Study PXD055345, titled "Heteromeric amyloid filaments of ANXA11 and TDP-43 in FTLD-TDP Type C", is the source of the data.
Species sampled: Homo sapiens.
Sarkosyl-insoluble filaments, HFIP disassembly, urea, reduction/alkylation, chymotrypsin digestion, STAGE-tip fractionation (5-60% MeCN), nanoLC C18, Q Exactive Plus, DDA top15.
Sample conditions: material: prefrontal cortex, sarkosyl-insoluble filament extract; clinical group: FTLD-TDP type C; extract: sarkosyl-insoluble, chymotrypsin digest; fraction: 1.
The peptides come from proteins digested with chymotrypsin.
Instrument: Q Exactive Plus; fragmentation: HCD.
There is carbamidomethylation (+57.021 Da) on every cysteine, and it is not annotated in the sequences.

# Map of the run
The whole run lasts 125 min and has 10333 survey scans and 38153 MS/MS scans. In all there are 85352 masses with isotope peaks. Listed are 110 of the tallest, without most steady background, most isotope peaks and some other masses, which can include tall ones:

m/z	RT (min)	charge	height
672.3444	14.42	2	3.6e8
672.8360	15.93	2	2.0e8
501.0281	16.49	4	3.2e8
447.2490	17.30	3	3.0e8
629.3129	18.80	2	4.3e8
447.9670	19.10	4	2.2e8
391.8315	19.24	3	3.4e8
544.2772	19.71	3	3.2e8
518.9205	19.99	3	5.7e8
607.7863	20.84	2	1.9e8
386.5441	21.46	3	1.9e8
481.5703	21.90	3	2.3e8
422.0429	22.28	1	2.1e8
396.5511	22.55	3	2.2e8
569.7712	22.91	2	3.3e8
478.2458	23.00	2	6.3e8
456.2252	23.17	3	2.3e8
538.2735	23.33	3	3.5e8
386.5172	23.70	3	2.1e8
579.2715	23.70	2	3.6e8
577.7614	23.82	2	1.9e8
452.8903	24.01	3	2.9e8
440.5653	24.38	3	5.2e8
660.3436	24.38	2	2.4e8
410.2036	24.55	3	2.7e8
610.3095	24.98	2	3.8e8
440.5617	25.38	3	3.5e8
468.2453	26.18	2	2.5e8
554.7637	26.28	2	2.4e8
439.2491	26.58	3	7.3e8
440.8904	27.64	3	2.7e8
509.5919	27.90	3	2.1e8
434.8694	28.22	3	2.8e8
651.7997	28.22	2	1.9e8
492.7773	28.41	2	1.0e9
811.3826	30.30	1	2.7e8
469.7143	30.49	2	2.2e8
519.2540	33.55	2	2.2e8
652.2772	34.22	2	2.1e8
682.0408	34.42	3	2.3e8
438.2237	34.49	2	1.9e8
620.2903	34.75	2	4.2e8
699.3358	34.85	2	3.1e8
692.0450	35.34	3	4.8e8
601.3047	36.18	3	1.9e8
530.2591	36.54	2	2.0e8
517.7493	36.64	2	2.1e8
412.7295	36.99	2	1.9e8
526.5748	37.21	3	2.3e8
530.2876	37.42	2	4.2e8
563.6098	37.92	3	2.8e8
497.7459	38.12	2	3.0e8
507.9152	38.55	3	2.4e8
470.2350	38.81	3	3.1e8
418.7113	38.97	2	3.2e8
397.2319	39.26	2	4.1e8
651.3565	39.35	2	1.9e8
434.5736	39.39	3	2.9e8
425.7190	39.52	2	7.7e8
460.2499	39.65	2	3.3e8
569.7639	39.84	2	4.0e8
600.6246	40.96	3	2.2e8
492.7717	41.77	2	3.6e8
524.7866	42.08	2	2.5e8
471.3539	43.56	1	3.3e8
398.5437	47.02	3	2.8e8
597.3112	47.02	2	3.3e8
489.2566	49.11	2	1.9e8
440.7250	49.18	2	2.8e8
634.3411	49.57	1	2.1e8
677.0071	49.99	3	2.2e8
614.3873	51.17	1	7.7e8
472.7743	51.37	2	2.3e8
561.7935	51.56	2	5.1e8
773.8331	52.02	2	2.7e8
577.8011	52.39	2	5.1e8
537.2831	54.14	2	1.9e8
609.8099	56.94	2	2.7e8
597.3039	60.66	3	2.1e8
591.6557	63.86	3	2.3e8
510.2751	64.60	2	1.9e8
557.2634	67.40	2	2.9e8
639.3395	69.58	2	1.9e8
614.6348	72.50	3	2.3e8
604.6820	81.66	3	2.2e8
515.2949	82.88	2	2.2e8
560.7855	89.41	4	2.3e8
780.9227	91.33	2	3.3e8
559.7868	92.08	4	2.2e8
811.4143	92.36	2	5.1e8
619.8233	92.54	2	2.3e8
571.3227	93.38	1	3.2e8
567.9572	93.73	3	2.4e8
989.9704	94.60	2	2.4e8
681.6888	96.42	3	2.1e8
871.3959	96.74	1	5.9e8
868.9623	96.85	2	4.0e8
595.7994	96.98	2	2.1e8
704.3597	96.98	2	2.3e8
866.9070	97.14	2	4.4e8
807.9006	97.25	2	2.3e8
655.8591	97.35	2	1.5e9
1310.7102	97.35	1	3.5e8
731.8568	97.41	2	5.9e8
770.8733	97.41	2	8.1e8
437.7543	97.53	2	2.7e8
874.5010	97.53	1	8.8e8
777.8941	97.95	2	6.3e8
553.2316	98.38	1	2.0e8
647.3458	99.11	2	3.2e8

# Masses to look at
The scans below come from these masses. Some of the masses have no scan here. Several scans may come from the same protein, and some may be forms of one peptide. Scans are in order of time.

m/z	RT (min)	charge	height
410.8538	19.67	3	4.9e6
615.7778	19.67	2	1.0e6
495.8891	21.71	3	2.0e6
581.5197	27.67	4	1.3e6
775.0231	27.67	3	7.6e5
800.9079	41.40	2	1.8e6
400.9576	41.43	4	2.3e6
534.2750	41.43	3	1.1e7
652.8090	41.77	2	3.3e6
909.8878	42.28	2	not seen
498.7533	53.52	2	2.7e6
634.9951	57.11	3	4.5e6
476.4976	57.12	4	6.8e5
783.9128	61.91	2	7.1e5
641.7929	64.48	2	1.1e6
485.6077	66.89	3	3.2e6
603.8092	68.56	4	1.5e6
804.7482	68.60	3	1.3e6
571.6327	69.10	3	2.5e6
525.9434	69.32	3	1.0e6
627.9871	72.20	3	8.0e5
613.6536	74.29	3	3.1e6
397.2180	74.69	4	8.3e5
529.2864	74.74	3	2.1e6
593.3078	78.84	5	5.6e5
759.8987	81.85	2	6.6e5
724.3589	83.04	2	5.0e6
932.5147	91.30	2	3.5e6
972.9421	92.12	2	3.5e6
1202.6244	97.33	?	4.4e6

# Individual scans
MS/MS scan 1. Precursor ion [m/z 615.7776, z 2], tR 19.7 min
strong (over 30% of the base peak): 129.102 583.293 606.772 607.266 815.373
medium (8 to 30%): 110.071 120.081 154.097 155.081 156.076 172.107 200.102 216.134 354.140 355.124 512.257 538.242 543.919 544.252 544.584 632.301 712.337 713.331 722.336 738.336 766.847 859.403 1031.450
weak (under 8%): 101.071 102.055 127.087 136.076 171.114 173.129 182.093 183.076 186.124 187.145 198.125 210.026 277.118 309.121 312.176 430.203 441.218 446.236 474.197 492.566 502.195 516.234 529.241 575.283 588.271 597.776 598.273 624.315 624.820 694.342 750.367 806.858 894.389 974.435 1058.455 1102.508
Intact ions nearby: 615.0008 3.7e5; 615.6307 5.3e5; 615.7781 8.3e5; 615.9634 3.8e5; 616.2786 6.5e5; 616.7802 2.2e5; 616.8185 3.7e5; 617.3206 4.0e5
Match: QAGDFEAAERH (99%)
Source protein: UDP-N-acetylglucosamine--peptide N-acetylglucosaminyltransferase 110 kDa subunit (OGT, O15294)
Peak labels: 101.071 = a(1); 102.055 = imm. E; 110.071 = imm. H; 120.081 = imm. F; 156.076 = y(1); 172.107 = a(2); 182.093 = b(2)-18; 183.076 = b(2)-17; 200.102 = b(2); 277.118 = int(FE); 312.176 = y(2); 354.140 = b(4)-18; 355.124 = b(4)-17; 430.203 = y(7)^2+; 441.218 = y(3); 502.195 = b(5)-17; 512.257 = y(4); 516.234 = y(9)^2+; 529.241 = b(10)-18^2+; 538.242 = b(10)^2+; 583.293 = y(5); 606.772 = prec-18^2+; 607.266 = prec-17^2+; 712.337 = y(6); 859.403 = y(7); 974.435 = y(8); 1031.450 = y(9); 1058.455 = b(10)-17

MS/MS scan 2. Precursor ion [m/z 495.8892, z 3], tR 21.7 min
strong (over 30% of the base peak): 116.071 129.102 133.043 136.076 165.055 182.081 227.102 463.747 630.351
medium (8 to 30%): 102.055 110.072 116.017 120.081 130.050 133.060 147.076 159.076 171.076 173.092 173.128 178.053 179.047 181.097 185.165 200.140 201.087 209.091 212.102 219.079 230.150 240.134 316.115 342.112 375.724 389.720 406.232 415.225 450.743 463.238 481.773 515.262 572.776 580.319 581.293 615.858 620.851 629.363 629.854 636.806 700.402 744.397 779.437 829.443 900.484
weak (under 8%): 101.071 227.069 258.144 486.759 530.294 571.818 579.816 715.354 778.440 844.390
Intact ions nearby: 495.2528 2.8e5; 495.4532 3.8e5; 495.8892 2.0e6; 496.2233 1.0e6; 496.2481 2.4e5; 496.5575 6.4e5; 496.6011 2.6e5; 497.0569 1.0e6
Match: KEKGSVAEAEDCY (99%)
Source protein: UDP-N-acetylglucosamine--peptide N-acetylglucosaminyltransferase 110 kDa subunit (OGT, O15294)
Peak labels: 102.055 = imm. E; 133.043 = imm. C(cam); 136.076 = imm. Y; 182.081 = y(1); 230.150 = a(2); 240.134 = b(2)-18; 258.144 = b(2); 316.115 = int(AED); 342.112 = y(2); 415.225 = b(8)^2+; 450.743 = b(9)^2+; 515.262 = b(10)^2+; 530.294 = b(5); 572.776 = b(11)^2+; 629.363 = b(6); 700.402 = b(7); 829.443 = b(8); 900.484 = b(9)

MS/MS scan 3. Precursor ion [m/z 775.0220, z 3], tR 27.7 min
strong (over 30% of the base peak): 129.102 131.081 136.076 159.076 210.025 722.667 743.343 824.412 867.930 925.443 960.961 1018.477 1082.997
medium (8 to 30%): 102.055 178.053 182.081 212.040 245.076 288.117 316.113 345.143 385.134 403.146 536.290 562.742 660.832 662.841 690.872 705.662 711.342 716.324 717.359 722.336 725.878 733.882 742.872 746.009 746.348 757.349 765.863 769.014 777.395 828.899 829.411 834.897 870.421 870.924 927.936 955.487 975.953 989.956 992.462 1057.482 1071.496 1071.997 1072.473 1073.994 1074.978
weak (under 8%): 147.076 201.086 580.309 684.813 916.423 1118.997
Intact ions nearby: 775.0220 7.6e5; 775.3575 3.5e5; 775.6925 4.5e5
Match: SAEDADSPPERGQRPKEGAYY (90%)
Source protein: Spermatogenesis-associated protein 20 (SPATA20, Q8TB22)
Peak labels: 102.055 = imm. E; 131.081 = a(2); 136.076 = imm. Y; 159.076 = b(2); 182.081 = y(1); 201.086 = int(AE); 245.076 = int(ED); 288.117 = b(3); 316.113 = int(AED); 345.143 = y(2); 385.134 = b(4)-18; 403.146 = b(4); 662.841 = y(11)^2+; 722.336 = y(19)^3+; 722.667 = y(19)^3+ M+1; 746.009 = y(20)^3+; 746.348 = y(20)^3+ M+1; 769.014 = prec-18^3+; 824.412 = y(14)^2+; 867.930 = y(15)^2+; 925.443 = y(16)^2+; 960.961 = y(17)^2+; 989.956 = b(19)^2+; 1018.477 = y(18)^2+; 1071.496 = b(20)^2+; 1071.997 = b(20)^2+ M+1; 1073.994 = y(19)-18^2+; 1082.997 = y(19)^2+

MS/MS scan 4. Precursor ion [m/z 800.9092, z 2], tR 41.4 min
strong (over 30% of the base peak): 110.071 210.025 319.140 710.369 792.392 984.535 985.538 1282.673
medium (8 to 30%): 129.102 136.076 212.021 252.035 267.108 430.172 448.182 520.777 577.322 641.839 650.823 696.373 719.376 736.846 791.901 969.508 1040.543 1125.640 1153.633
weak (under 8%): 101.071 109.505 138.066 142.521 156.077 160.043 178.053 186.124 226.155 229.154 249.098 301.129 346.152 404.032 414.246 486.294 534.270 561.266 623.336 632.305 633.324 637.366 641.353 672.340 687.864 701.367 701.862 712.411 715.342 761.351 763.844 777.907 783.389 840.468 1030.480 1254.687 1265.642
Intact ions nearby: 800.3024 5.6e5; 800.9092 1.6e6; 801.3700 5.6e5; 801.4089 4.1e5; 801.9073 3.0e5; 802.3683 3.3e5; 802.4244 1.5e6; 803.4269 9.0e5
Match: KERGQLQEAIEHY (99%)
Source protein: UDP-N-acetylglucosamine--peptide N-acetylglucosaminyltransferase 110 kDa subunit (OGT, O15294)
Peak labels: 101.071 = imm. Q; 110.071 = imm. H; 136.076 = imm. Y; 249.098 = int(EH-18); 267.108 = int(EH); 301.129 = y(2)-18; 319.140 = y(2); 414.246 = b(3); 430.172 = y(3)-18; 448.182 = y(3); 520.777 = b(9)^2+; 561.266 = y(4); 577.322 = b(10)^2+; 632.305 = y(5); 633.324 = b(11)-17^2+; 641.839 = b(11)^2+; 672.340 = y(11)^2+; 701.367 = b(12)-18^2+; 701.862 = b(12)-17^2+; 710.369 = b(12)^2+; 712.411 = b(6); 761.351 = y(6); 791.901 = prec-18^2+; 792.392 = prec-17^2+; 840.468 = b(7); 969.508 = b(8); 1040.543 = b(9); 1125.640 = a(10); 1153.633 = b(10); 1254.687 = a(11); 1265.642 = b(11)-17; 1282.673 = b(11)

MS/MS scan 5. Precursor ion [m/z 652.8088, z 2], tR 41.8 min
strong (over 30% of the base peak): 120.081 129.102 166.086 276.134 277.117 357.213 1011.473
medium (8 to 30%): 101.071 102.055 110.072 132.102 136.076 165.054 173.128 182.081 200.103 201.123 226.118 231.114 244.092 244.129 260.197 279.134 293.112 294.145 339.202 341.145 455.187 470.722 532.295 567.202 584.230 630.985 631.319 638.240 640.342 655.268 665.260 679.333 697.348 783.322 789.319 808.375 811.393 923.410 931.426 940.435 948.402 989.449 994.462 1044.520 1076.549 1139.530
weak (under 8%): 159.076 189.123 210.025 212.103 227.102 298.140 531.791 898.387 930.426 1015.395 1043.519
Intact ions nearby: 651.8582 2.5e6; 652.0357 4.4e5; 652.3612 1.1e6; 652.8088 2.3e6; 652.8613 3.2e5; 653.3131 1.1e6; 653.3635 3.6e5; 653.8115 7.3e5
Match: KDIPNENEAQF (99%)
Source protein: AP-1 complex subunit beta-1 (AP1B1, Q10567)
Peak labels: 101.071 = imm. Q; 102.055 = imm. E; 120.081 = imm. F; 166.086 = y(1); 226.118 = b(2)-18; 227.102 = b(2)-17; 244.129 = b(2); 276.134 = y(2)-18; 277.117 = y(2)-17; 294.145 = y(2); 339.202 = b(3)-18; 341.145 = int(PNE); 357.213 = b(3); 455.187 = int(PNEN); 470.722 = b(8)^2+; 584.230 = int(PNENE); 655.268 = int(PNENEA); 679.333 = b(6)-18; 697.348 = b(6); 811.393 = b(7); 923.410 = b(8)-17; 940.435 = b(8); 948.402 = y(8); 1011.473 = b(9); 1139.530 = b(10)

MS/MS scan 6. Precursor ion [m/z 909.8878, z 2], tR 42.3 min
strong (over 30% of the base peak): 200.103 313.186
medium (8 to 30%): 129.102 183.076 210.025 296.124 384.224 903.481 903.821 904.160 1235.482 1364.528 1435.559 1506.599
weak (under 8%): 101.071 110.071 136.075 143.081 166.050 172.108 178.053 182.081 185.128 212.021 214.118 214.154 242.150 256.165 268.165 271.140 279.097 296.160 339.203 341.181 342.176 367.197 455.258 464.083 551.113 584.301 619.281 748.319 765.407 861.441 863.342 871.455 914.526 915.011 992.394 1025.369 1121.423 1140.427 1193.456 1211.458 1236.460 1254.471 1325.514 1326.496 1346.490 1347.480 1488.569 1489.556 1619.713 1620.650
Match: AQIAAENEEDEHSVNY (99%)
Source protein: Rho GDP-dissociation inhibitor 1 (ARHGDIA, P52565)
Peak labels: 101.071 = imm. Q; 110.071 = imm. H; 136.075 = imm. Y; 143.081 = int(AA); 172.108 = a(2); 182.081 = y(1); 183.076 = b(2)-17; 185.128 = int(IA); 200.103 = b(2); 214.118 = int(VN); 214.154 = int(QI-28); 242.150 = int(QI); 256.165 = int(IAA); 279.097 = y(2)-17; 296.124 = y(2); 296.160 = b(3)-17; 313.186 = b(3); 367.197 = b(4)-17; 384.224 = b(4); 455.258 = b(5); 584.301 = b(6); 619.281 = y(5); 748.319 = y(6); 863.342 = y(7); 992.394 = y(8); 1121.423 = y(9); 1235.482 = y(10); 1347.480 = y(11)-17; 1364.528 = y(11); 1435.559 = y(12); 1488.569 = y(13)-18; 1489.556 = y(13)-17; 1506.599 = y(13); 1620.650 = b(15)-17

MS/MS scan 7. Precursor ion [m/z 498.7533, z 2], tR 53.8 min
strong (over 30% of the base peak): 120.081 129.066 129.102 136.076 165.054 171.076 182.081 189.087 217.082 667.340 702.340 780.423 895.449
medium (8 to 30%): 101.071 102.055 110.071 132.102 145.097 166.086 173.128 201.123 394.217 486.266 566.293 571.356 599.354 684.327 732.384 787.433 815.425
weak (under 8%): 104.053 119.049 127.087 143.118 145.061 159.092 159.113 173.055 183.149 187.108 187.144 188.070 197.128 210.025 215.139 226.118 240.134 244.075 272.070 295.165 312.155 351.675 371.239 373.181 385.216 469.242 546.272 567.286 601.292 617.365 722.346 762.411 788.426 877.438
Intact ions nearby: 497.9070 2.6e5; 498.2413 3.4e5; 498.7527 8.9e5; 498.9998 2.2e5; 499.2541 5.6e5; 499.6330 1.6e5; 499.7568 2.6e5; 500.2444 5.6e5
Match: TDLTRDIY (99%)
Source protein: Ras-related protein Rab-39B (RAB39B, Q96DA2)
Peak labels: 136.076 = imm. Y; 182.081 = y(1); 187.144 = int(LT-28); 189.087 = a(2); 197.128 = int(LT-18); 215.139 = int(LT); 217.082 = b(2); 295.165 = y(2); 312.155 = b(3)-18; 351.675 = b(6)^2+; 371.239 = int(LTR); 373.181 = int(TRD); 385.216 = int(RDI); 486.266 = int(DLTR); 566.293 = y(4); 667.340 = y(5); 684.327 = b(6)-18; 702.340 = b(6); 762.411 = y(6)-18; 780.423 = y(6); 787.433 = a(7); 815.425 = b(7); 877.438 = y(7)-18; 895.449 = y(7)

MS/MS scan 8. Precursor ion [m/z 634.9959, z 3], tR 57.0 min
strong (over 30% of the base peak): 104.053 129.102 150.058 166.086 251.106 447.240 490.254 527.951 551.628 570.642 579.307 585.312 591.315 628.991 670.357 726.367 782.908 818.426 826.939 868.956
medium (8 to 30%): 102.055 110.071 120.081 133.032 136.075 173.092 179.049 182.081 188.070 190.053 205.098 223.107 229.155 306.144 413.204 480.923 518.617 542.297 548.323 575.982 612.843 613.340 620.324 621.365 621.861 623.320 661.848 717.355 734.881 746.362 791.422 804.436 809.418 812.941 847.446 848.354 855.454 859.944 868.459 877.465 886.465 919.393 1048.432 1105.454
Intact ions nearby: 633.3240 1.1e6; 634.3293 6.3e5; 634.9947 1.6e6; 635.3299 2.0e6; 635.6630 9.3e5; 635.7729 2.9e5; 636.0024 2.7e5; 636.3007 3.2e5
Match: EAARIIREREDEIATM (90%)
Source protein: 4-trimethylaminobutyraldehyde dehydrogenase (ALDH9A1, P49189)
Peak labels: 102.055 = a(1); 104.053 = imm. M; 150.058 = y(1); 173.092 = a(2); 251.106 = y(2); 548.323 = b(9)^2+; 612.843 = b(10)^2+; 613.340 = b(10)^2+ M+1; 628.991 = prec-18^3+; 661.848 = b(11)-17^2+; 670.357 = b(11)^2+; 726.367 = b(12)-17^2+; 734.881 = b(12)^2+; 782.908 = b(13)-17^2+; 791.422 = b(13)^2+; 818.426 = b(14)-17^2+; 826.939 = b(14)^2+; 868.459 = b(15)-18^2+; 868.956 = b(15)-17^2+; 877.465 = b(15)^2+

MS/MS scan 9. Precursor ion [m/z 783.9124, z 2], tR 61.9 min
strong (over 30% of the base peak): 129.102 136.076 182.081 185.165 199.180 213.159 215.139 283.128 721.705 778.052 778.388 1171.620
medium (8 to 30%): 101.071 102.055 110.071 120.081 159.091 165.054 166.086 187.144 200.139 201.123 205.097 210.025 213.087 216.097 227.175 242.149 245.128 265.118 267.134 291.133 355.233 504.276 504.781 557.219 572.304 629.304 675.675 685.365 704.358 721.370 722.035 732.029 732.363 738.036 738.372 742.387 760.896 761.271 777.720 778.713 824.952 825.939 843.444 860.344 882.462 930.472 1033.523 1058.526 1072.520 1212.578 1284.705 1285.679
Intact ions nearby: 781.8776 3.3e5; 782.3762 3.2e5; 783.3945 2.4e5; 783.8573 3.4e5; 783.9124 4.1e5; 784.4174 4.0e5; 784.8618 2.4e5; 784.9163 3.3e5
Match: LIQSTGPKSCVITY (90%)
Source protein: START domain-containing protein 10 (STARD10, Q9Y365)
Peak labels: 101.071 = imm. Q; 136.076 = imm. Y; 182.081 = y(1); 199.180 = a(2); 227.175 = b(2); 265.118 = y(2)-18; 283.128 = y(2); 355.233 = b(3); 685.365 = int(PKSCVI); 1171.620 = b(11); 1212.578 = y(11); 1284.705 = b(12)

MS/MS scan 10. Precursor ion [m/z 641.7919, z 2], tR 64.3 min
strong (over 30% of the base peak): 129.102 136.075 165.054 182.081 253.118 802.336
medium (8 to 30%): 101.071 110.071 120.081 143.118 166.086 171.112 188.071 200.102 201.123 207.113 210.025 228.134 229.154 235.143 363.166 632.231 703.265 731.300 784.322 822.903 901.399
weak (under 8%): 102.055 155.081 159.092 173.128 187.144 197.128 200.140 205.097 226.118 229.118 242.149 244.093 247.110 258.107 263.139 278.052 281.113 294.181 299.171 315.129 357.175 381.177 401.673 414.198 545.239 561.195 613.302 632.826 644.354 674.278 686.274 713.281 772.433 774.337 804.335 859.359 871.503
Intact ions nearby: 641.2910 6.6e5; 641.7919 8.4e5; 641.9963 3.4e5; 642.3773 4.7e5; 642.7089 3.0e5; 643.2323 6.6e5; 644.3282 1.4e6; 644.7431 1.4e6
Match: VAAGDMEGAVQAY at M+1 (99%)
Source protein: UDP-N-acetylglucosamine--peptide N-acetylglucosaminyltransferase 110 kDa subunit (OGT, O15294)
Peak labels: 101.071 = imm. Q; 102.055 = imm. E; 136.075 = imm. Y; 143.118 = a(2); 171.112 = b(2); 182.081 = y(1); 200.102 = int(QA); 200.140 = int(VQ-28); 228.134 = int(VQ); 242.149 = b(3); 244.093 = int(AGD); 253.118 = y(2); 258.107 = int(EGA); 299.171 = b(4); 315.129 = int(AAGD); 357.175 = int(EGAV); 363.166 = y(3)-18; 381.177 = y(3); 414.198 = b(5); 545.239 = b(6); 674.278 = b(7); 731.300 = b(8); 784.322 = b(9)-18; 802.336 = b(9); 901.399 = b(10)

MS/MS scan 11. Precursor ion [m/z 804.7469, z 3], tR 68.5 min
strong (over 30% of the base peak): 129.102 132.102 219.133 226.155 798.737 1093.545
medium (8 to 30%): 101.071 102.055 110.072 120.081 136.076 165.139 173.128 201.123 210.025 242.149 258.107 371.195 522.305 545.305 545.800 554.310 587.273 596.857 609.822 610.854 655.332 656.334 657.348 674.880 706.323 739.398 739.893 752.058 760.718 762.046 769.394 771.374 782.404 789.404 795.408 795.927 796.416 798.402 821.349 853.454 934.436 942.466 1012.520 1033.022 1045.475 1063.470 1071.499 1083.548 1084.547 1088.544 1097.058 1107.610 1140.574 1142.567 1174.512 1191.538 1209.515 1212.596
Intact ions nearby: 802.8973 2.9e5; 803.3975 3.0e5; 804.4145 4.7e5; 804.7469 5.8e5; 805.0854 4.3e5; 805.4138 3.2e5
Match: KPPAQKSIQEIQELDKDDESL at M+1 (99%)
Source protein: Rho GDP-dissociation inhibitor 1 (ARHGDIA, P52565)
Peak labels: 101.071 = imm. Q; 102.055 = imm. E; 132.102 = y(1); 201.123 = y(2)-18; 219.133 = y(2); 226.155 = b(2); 242.149 = int(IQ); 258.107 = int(QE); 371.195 = int(IQE); 522.305 = b(5); 545.305 = b(10)-18^2+; 545.800 = b(10)-17^2+; 554.310 = b(10)^2+; 587.273 = y(10)-18^2+; 610.854 = b(11)^2+; 674.880 = b(12)^2+; 706.323 = y(6); 739.398 = b(13)^2+; 739.893 = b(13)^2+ M+1; 798.402 = prec-18^3+; 798.737 = prec-17^3+; 821.349 = y(7); 853.454 = b(15)^2+; 934.436 = y(8); 1045.475 = y(9)-18; 1063.470 = y(9); 1084.547 = y(19)-18^2+; 1088.544 = b(19)-17^2+; 1093.545 = y(19)^2+; 1097.058 = b(19)^2+; 1107.610 = b(10); 1140.574 = b(20)^2+; 1174.512 = y(10)-17; 1191.538 = y(10)

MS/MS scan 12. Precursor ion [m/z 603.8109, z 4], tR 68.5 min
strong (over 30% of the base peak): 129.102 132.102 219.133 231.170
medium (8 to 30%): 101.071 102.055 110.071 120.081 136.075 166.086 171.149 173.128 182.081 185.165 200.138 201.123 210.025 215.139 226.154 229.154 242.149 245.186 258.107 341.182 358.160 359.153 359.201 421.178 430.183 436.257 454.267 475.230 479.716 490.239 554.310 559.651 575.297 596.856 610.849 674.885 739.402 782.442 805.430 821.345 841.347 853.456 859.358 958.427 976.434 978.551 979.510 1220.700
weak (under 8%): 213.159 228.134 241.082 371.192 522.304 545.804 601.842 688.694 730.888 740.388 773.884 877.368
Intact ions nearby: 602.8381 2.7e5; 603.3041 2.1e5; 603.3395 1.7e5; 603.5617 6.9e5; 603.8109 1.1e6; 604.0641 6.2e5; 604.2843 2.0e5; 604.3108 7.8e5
Match: KPPAQKSIQEIQELDKDDESL at M+1 (99%)
Source protein: Rho GDP-dissociation inhibitor 1 (ARHGDIA, P52565)
Peak labels: 101.071 = imm. Q; 102.055 = imm. E; 132.102 = y(1); 201.123 = y(2)-18; 219.133 = y(2); 226.154 = b(2); 358.160 = int(ELD); 359.153 = int(DKD); 371.192 = int(IQE); 522.304 = b(5); 545.804 = b(10)-17^2+; 554.310 = b(10)^2+; 601.842 = b(11)-18^2+; 610.849 = b(11)^2+; 674.885 = b(12)^2+; 688.694 = b(18)^3+; 730.888 = b(13)-17^2+; 739.402 = b(13)^2+; 821.345 = y(7); 853.456 = b(15)^2+; 1220.700 = b(11)

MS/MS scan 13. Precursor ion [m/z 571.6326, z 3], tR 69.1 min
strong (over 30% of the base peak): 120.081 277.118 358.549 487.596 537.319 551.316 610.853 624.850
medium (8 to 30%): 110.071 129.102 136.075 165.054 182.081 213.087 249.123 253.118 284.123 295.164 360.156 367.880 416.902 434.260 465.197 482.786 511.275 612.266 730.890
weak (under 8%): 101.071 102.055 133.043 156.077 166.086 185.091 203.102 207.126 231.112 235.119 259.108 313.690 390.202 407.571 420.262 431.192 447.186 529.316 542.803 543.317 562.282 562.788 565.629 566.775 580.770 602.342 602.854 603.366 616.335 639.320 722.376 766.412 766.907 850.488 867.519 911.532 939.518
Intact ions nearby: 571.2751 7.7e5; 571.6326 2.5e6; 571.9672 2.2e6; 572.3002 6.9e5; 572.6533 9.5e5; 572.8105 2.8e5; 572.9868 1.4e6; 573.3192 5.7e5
Match: RRAIELQPHFPDAY (99%)
Source protein: UDP-N-acetylglucosamine--peptide N-acetylglucosaminyltransferase 110 kDa subunit (OGT, O15294)
Peak labels: 101.071 = imm. Q; 102.055 = imm. E; 110.071 = imm. H; 120.081 = imm. F; 136.075 = imm. Y; 182.081 = y(1); 185.091 = int(PD-28); 207.126 = int(PH-28); 213.087 = int(PD); 235.119 = int(PH); 253.118 = y(2); 284.123 = int(PDA); 313.690 = b(5)^2+; 360.156 = int(FPD); 431.192 = int(FPDA); 434.260 = b(7)^2+; 447.186 = y(4)-18; 465.197 = y(4); 482.786 = b(8)^2+; 542.803 = b(9)-17^2+; 551.316 = b(9)^2+; 565.629 = prec-18^3+; 612.266 = y(5); 616.335 = b(10)-17^2+; 624.850 = b(10)^2+; 722.376 = b(12)-17^2+; 730.890 = b(12)^2+; 766.412 = b(13)^2+; 766.907 = b(13)^2+ M+1; 850.488 = b(7)-17; 867.519 = b(7)

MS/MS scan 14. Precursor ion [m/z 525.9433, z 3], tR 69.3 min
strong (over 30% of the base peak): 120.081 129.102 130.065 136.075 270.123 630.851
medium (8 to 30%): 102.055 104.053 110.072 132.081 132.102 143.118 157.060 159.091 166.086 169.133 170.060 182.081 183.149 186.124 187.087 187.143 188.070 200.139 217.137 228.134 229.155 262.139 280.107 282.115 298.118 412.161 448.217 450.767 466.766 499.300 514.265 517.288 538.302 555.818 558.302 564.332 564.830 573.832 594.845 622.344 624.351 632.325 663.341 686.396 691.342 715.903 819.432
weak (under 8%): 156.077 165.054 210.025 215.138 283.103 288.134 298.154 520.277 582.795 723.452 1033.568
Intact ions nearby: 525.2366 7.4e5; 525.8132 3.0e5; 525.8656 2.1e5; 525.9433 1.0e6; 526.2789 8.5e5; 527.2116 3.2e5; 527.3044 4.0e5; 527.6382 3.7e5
Match: EWNLTIKKDWKD (99%)
Source protein: Rho GDP-dissociation inhibitor 1 (ARHGDIA, P52565)
Peak labels: 102.055 = a(1); 159.091 = imm. W; 262.139 = y(2); 288.134 = a(2); 298.118 = b(2)-18; 412.161 = b(3)-18; 448.217 = y(3); 466.766 = y(7)^2+; 517.288 = y(8)^2+; 520.277 = prec-17^3+; 558.302 = int(KKDW); 564.830 = y(9)-18^2+; 573.832 = y(9)^2+; 622.344 = y(10)-17^2+; 630.851 = y(10)^2+; 691.342 = y(5); 819.432 = y(6); 1033.568 = y(8)

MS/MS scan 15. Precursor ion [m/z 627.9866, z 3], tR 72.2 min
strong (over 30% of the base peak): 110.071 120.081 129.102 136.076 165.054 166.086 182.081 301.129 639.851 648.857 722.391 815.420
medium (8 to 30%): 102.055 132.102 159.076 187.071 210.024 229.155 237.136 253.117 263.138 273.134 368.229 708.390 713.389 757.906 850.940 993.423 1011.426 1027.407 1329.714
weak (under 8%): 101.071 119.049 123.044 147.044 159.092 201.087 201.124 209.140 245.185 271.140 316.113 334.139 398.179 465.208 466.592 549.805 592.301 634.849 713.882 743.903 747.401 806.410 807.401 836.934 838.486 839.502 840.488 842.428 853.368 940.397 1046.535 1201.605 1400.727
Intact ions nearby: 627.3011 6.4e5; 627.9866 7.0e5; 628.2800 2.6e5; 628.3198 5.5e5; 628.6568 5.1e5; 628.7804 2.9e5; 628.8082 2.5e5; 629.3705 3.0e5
Match: HYKEAIRISPTFADAY (90%)
Source protein: UDP-N-acetylglucosamine--peptide N-acetylglucosaminyltransferase 110 kDa subunit (OGT, O15294)
Peak labels: 102.055 = imm. E; 110.071 = imm. H; 120.081 = imm. F; 136.076 = imm. Y; 159.076 = int(AD-28); 182.081 = y(1); 187.071 = int(AD); 201.087 = int(EA); 201.124 = int(IS); 253.117 = y(2); 273.134 = a(2); 301.129 = b(2); 334.139 = int(FAD); 549.805 = b(9)^2+; 639.851 = b(11)-18^2+; 648.857 = b(11)^2+; 713.389 = b(12)-18^2+; 713.882 = b(12)-17^2+; 722.391 = b(12)^2+; 757.906 = b(13)^2+; 806.410 = b(14)-18^2+; 815.420 = b(14)^2+; 842.428 = b(15)-17^2+; 850.940 = b(15)^2+; 853.368 = y(8)-18

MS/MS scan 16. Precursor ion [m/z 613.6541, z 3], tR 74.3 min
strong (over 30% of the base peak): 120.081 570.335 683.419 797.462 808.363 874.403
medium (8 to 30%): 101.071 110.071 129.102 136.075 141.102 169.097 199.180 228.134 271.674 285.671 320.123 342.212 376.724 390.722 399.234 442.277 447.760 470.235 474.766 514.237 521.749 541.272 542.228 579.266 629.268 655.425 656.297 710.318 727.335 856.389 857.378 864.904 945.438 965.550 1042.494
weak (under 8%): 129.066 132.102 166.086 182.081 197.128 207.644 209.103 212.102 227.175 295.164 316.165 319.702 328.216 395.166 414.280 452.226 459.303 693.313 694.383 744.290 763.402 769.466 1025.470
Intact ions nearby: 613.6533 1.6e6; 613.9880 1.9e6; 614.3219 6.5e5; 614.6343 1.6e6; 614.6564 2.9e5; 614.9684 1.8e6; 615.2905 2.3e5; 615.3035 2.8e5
Match: TRAIQINPAFADAHSNL (99%)
Source protein: UDP-N-acetylglucosamine--peptide N-acetylglucosaminyltransferase 110 kDa subunit (OGT, O15294)
Peak labels: 101.071 = imm. Q; 110.071 = imm. H; 120.081 = imm. F; 132.102 = y(1); 141.102 = int(PA-28); 169.097 = int(PA); 209.103 = int(AH); 212.102 = int(NP); 228.134 = y(2)-18; 285.671 = b(5)^2+; 316.165 = int(PAF); 342.212 = b(6)^2+; 390.722 = b(7)-17^2+; 395.166 = int(ADAH); 399.234 = b(7)^2+; 414.280 = a(4); 442.277 = b(4); 447.760 = b(8)^2+; 452.226 = y(4)-18; 470.235 = y(4); 474.766 = b(9)-17^2+; 521.749 = y(10)^2+; 541.272 = y(5); 570.335 = b(5); 655.425 = a(6); 656.297 = y(6); 683.419 = b(6); 727.335 = y(7); 769.466 = a(7); 797.462 = b(7); 856.389 = y(8)-18; 857.378 = y(8)-17; 874.403 = y(8); 945.438 = y(9); 965.550 = b(9); 1025.470 = y(10)-17; 1042.494 = y(10)

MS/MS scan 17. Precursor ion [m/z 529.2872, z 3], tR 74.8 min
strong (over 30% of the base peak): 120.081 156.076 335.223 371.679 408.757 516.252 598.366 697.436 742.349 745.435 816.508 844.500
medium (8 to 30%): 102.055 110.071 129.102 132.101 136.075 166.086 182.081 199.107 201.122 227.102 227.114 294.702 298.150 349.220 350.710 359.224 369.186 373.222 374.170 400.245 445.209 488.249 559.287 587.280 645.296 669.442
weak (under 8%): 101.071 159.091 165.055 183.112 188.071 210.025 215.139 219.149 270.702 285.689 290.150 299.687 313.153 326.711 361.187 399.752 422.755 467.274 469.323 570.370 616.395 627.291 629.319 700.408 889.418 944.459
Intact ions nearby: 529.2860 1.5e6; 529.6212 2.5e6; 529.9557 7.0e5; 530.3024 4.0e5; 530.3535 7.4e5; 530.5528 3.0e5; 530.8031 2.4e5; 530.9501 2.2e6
Match: RKALEVFPEFAAAH (99%)
Source protein: UDP-N-acetylglucosamine--peptide N-acetylglucosaminyltransferase 110 kDa subunit (OGT, O15294)
Peak labels: 102.055 = imm. E; 110.071 = imm. H; 120.081 = imm. F; 156.076 = y(1); 199.107 = int(PE-28); 227.102 = int(PE); 227.114 = y(2); 290.150 = int(FAA); 298.150 = y(3); 299.687 = b(5)^2+; 349.220 = b(6)^2+; 361.187 = int(FAAA); 369.186 = y(4); 371.679 = y(7)^2+; 374.170 = int(FPE); 422.755 = b(7)^2+; 445.209 = y(8)^2+; 469.323 = b(4); 516.252 = y(5); 570.370 = a(5); 587.280 = int(PEFAAA); 598.366 = b(5); 627.291 = y(6)-18; 645.296 = y(6); 669.442 = a(6); 697.436 = b(6); 742.349 = y(7); 816.508 = a(7); 844.500 = b(7); 889.418 = y(8)

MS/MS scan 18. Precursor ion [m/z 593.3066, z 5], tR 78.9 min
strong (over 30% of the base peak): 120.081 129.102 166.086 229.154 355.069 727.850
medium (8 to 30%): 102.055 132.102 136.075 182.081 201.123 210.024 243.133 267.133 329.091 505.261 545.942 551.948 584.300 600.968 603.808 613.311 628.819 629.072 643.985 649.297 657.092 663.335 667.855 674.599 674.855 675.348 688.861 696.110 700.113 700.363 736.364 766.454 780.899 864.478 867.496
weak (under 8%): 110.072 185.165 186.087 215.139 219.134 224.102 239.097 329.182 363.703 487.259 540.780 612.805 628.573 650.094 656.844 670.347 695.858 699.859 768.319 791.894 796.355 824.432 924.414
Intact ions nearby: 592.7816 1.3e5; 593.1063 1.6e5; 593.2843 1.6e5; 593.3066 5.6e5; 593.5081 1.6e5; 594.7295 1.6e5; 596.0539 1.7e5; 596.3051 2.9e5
Match: RGGARVEPADASGTEKAFEPATGRVIATF at M+1 (99%)
Source protein: 4-trimethylaminobutyraldehyde dehydrogenase (ALDH9A1, P49189)
Peak labels: 102.055 = imm. E; 120.081 = imm. F; 166.086 = y(1); 186.087 = int(GGA); 267.133 = y(2); 329.182 = int(EKA); 363.703 = b(7)^2+; 505.261 = b(10)^2+; 540.780 = b(11)^2+; 551.948 = b(17)^3+; 584.300 = b(12)^2+; 600.968 = b(18)^3+; 603.808 = b(13)-18^2+; 612.805 = b(13)^2+; 613.311 = b(13)^2+ M+1; 643.985 = b(19)^3+; 663.335 = b(14)^2+; 727.850 = b(15)^2+; 791.894 = b(16)^2+

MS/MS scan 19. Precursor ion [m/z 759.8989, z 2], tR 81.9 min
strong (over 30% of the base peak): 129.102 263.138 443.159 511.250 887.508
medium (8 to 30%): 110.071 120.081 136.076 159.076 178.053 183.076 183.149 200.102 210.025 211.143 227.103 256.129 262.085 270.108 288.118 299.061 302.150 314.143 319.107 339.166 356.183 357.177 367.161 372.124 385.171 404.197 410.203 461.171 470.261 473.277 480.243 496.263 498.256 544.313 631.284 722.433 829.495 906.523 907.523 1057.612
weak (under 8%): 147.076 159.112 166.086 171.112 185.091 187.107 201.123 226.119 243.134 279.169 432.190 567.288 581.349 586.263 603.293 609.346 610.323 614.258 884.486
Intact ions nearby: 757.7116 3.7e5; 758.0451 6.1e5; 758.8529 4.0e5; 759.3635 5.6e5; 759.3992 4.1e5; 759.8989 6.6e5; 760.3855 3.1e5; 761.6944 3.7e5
Match: AQNM[Oxidation]GLPQNRIIF at M+1 (99%)
Source protein: UDP-N-acetylglucosamine--peptide N-acetylglucosaminyltransferase 110 kDa subunit (OGT, O15294)
Peak labels: 120.081 = imm. F; 166.086 = y(1); 183.076 = b(2)-17; 200.102 = b(2); 279.169 = y(2); 314.143 = b(3); 319.107 = int(NM[Oxidation]G); 432.190 = int(NM[Oxidation]GL); 496.263 = int(PQNR); 567.288 = b(6)-64; 603.293 = a(6); 609.346 = int(PQNRI); 614.258 = b(6)-17; 631.284 = b(6); 722.433 = int(PQNRII); 887.508 = y(7); 1057.612 = y(9)

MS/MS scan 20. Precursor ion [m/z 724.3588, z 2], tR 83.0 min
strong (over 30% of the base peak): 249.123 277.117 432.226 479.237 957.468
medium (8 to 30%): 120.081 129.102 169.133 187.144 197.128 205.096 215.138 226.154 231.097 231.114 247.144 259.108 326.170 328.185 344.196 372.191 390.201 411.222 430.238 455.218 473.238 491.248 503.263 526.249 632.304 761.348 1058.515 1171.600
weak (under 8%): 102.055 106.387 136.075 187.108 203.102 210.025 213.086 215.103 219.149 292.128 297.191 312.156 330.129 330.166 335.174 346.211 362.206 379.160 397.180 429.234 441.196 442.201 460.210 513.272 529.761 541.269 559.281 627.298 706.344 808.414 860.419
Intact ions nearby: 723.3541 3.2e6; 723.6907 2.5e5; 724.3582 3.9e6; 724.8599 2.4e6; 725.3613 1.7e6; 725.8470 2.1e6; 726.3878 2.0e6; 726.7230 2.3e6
Match: EFLTPVEEAPKGM (99%)
Source protein: Rho GDP-dissociation inhibitor 1 (ARHGDIA, P52565) (or a close relative)
Peak labels: 102.055 = a(1); 120.081 = imm. F; 169.133 = int(PV-28); 187.144 = int(LT-28); 197.128 = int(PV); 215.138 = int(LT); 226.154 = int(PK); 249.123 = a(2); 259.108 = b(2)-18; 277.117 = b(2); 297.191 = int(APK); 326.170 = int(PVE); 330.129 = int(EEA); 335.174 = y(3); 362.206 = a(3); 372.191 = b(3)-18; 390.201 = b(3); 432.226 = y(4); 473.238 = b(4)-18; 479.237 = y(9)^2+; 491.248 = b(4); 503.263 = y(5); 526.249 = int(PVEEA); 529.761 = y(10)^2+; 632.304 = y(6); 761.348 = y(7); 860.419 = y(8); 957.468 = y(9); 1058.515 = y(10); 1171.600 = y(11)

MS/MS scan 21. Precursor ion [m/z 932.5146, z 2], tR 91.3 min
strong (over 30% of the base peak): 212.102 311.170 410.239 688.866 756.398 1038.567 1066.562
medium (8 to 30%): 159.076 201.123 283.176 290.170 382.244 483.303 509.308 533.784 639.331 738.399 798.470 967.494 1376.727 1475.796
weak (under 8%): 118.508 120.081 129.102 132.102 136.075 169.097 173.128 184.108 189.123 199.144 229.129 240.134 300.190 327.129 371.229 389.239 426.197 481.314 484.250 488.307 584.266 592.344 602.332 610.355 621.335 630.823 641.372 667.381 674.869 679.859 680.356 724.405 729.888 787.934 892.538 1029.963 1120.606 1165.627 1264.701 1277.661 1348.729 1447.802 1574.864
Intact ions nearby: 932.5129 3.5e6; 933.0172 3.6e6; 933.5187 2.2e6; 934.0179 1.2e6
Match: GRVAVSADPNVPNVVVTGL (99%)
Source protein: Rho GDP-dissociation inhibitor 1 (ARHGDIA, P52565)
Peak labels: 132.102 = y(1); 159.076 = int(SA); 173.128 = int(VT-28); 184.108 = int(PN-28); 189.123 = y(2); 199.144 = int(VV); 201.123 = int(VT); 212.102 = int(PN); 290.170 = y(3); 300.190 = int(VVT); 311.170 = int(PNV); 327.129 = int(DPN); 371.229 = y(4)-18; 389.239 = y(4); 410.239 = int(VPNV); 426.197 = int(DPNV); 483.303 = b(5); 484.250 = b(10)^2+; 488.307 = y(5); 509.308 = int(PNVVV); 533.784 = b(11)^2+; 610.355 = int(PNVVVT); 621.335 = int(PNVPNV); 630.823 = b(13)-17^2+; 639.331 = b(13)^2+; 641.372 = b(7); 679.859 = b(14)-18^2+; 680.356 = b(14)-17^2+; 688.866 = b(14)^2+; 729.888 = b(15)-17^2+; 738.399 = b(15)^2+; 756.398 = b(8); 787.934 = b(16)^2+; 798.470 = y(8); 967.494 = b(10); 1038.567 = a(11); 1066.562 = b(11); 1277.661 = b(13); 1348.729 = a(14); 1376.727 = b(14); 1447.802 = a(15); 1475.796 = b(15); 1574.864 = b(16)

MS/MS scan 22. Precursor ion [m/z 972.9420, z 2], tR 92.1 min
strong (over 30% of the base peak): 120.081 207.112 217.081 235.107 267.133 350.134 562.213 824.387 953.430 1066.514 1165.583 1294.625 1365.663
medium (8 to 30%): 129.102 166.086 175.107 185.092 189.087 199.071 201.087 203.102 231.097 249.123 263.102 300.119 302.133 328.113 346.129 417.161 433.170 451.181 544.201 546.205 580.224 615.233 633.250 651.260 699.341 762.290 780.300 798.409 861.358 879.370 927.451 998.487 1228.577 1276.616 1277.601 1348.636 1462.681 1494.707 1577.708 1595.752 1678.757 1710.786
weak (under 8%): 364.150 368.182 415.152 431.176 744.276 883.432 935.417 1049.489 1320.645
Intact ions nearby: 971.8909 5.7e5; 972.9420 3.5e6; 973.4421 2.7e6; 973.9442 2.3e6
Match: SFDTEAEVLERANDTTF (99%)
Source protein: 4-trimethylaminobutyraldehyde dehydrogenase (ALDH9A1, P49189)
Peak labels: 120.081 = imm. F; 166.086 = y(1); 175.107 = int(TT-28); 185.092 = int(TT-18); 189.087 = int(DT-28); 199.071 = int(DT-18); 201.087 = int(EA); 203.102 = int(TT); 207.112 = a(2); 217.081 = int(DT); 231.097 = int(TE); 235.107 = b(2); 249.123 = y(2)-18; 263.102 = int(FD); 267.133 = y(2); 302.133 = int(TEA); 350.134 = b(3); 364.150 = int(FDT); 368.182 = y(3); 417.161 = int(DTEA); 431.176 = int(TEAE); 433.170 = b(4)-18; 451.181 = b(4); 562.213 = b(5)-18; 580.224 = b(5); 633.250 = b(6)-18; 651.260 = b(6); 762.290 = b(7)-18; 780.300 = b(7); 824.387 = y(7); 861.358 = b(8)-18; 879.370 = b(8); 935.417 = y(8)-18; 953.430 = y(8); 1049.489 = y(9)-17; 1066.514 = y(9); 1165.583 = y(10); 1276.616 = y(11)-18; 1277.601 = b(11); 1294.625 = y(11); 1320.645 = a(12); 1348.636 = b(12); 1365.663 = y(12); 1462.681 = b(13); 1494.707 = y(13); 1577.708 = b(14); 1595.752 = y(14); 1678.757 = b(15); 1710.786 = y(15)

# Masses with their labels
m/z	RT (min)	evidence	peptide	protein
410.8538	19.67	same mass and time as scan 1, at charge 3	QAGDFEAAERH	OGT
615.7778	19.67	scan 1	QAGDFEAAERH	OGT
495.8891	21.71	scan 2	KEKGSVAEAEDCY	OGT
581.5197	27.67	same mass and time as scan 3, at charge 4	SAEDADSPPERGQRPKEGAYY	SPATA20
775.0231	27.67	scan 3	SAEDADSPPERGQRPKEGAYY	SPATA20
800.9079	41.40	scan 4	KERGQLQEAIEHY	OGT
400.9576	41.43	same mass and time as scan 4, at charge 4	KERGQLQEAIEHY	OGT
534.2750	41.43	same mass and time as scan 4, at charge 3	KERGQLQEAIEHY	OGT
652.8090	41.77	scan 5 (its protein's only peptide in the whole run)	KDIPNENEAQF	AP1B1 (rests on one peptide)
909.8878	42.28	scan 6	AQIAAENEEDEHSVNY	ARHGDIA
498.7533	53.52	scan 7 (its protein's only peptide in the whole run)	TDLTRDIY	RAB39B (rests on one peptide)
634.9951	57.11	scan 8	EAARIIREREDEIATM	ALDH9A1
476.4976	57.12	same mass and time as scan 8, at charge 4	EAARIIREREDEIATM	ALDH9A1
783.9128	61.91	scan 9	LIQSTGPKSCVITY	STARD10
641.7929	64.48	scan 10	VAAGDMEGAVQAY at M+1	OGT
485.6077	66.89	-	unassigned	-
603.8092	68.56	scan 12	KPPAQKSIQEIQELDKDDESL at M+1	ARHGDIA
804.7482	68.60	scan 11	KPPAQKSIQEIQELDKDDESL at M+1	ARHGDIA
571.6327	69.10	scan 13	RRAIELQPHFPDAY	OGT
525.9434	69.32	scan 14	EWNLTIKKDWKD	ARHGDIA
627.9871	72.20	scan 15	HYKEAIRISPTFADAY	OGT
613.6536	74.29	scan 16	TRAIQINPAFADAHSNL	OGT
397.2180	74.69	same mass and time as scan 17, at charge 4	RKALEVFPEFAAAH	OGT
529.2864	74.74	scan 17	RKALEVFPEFAAAH	OGT
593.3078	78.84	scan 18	RGGARVEPADASGTEKAFEPATGRVIATF at M+1	ALDH9A1
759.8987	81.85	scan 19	AQNM[Oxidation]GLPQNRIIF at M+1	OGT
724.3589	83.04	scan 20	EFLTPVEEAPKGM	ARHGDIA (or a close relative)
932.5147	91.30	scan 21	GRVAVSADPNVPNVVVTGL	ARHGDIA
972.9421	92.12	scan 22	SFDTEAEVLERANDTTF	ALDH9A1
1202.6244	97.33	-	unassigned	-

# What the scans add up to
- Scans 1, 2, 4, 10, 13, 15, 16, 17 and 19: 9 peptides of UDP-N-acetylglucosamine--peptide N-acetylglucosaminyltransferase 110 kDa subunit (OGT, O15294). These scans cover residues 33-43, 100-112, 134-146, 283-296, 304-316, 351-364, 383-398, 419-435 and 890-902 of its 1046 residues.
- Scans 6, 11, 12, 14, 20 and 21: 5 peptides of Rho GDP-dissociation inhibitor 1 (ARHGDIA, P52565). These scans cover residues 12-48, 57-75, 157-169 and 193-204 of its 204 residues. 1 of the peptides could also come from a close relative.
- Scans 8, 18 and 22: 3 peptides of 4-trimethylaminobutyraldehyde dehydrogenase (ALDH9A1, P49189). These scans cover residues 15-43, 79-94 and 401-417 of its 494 residues.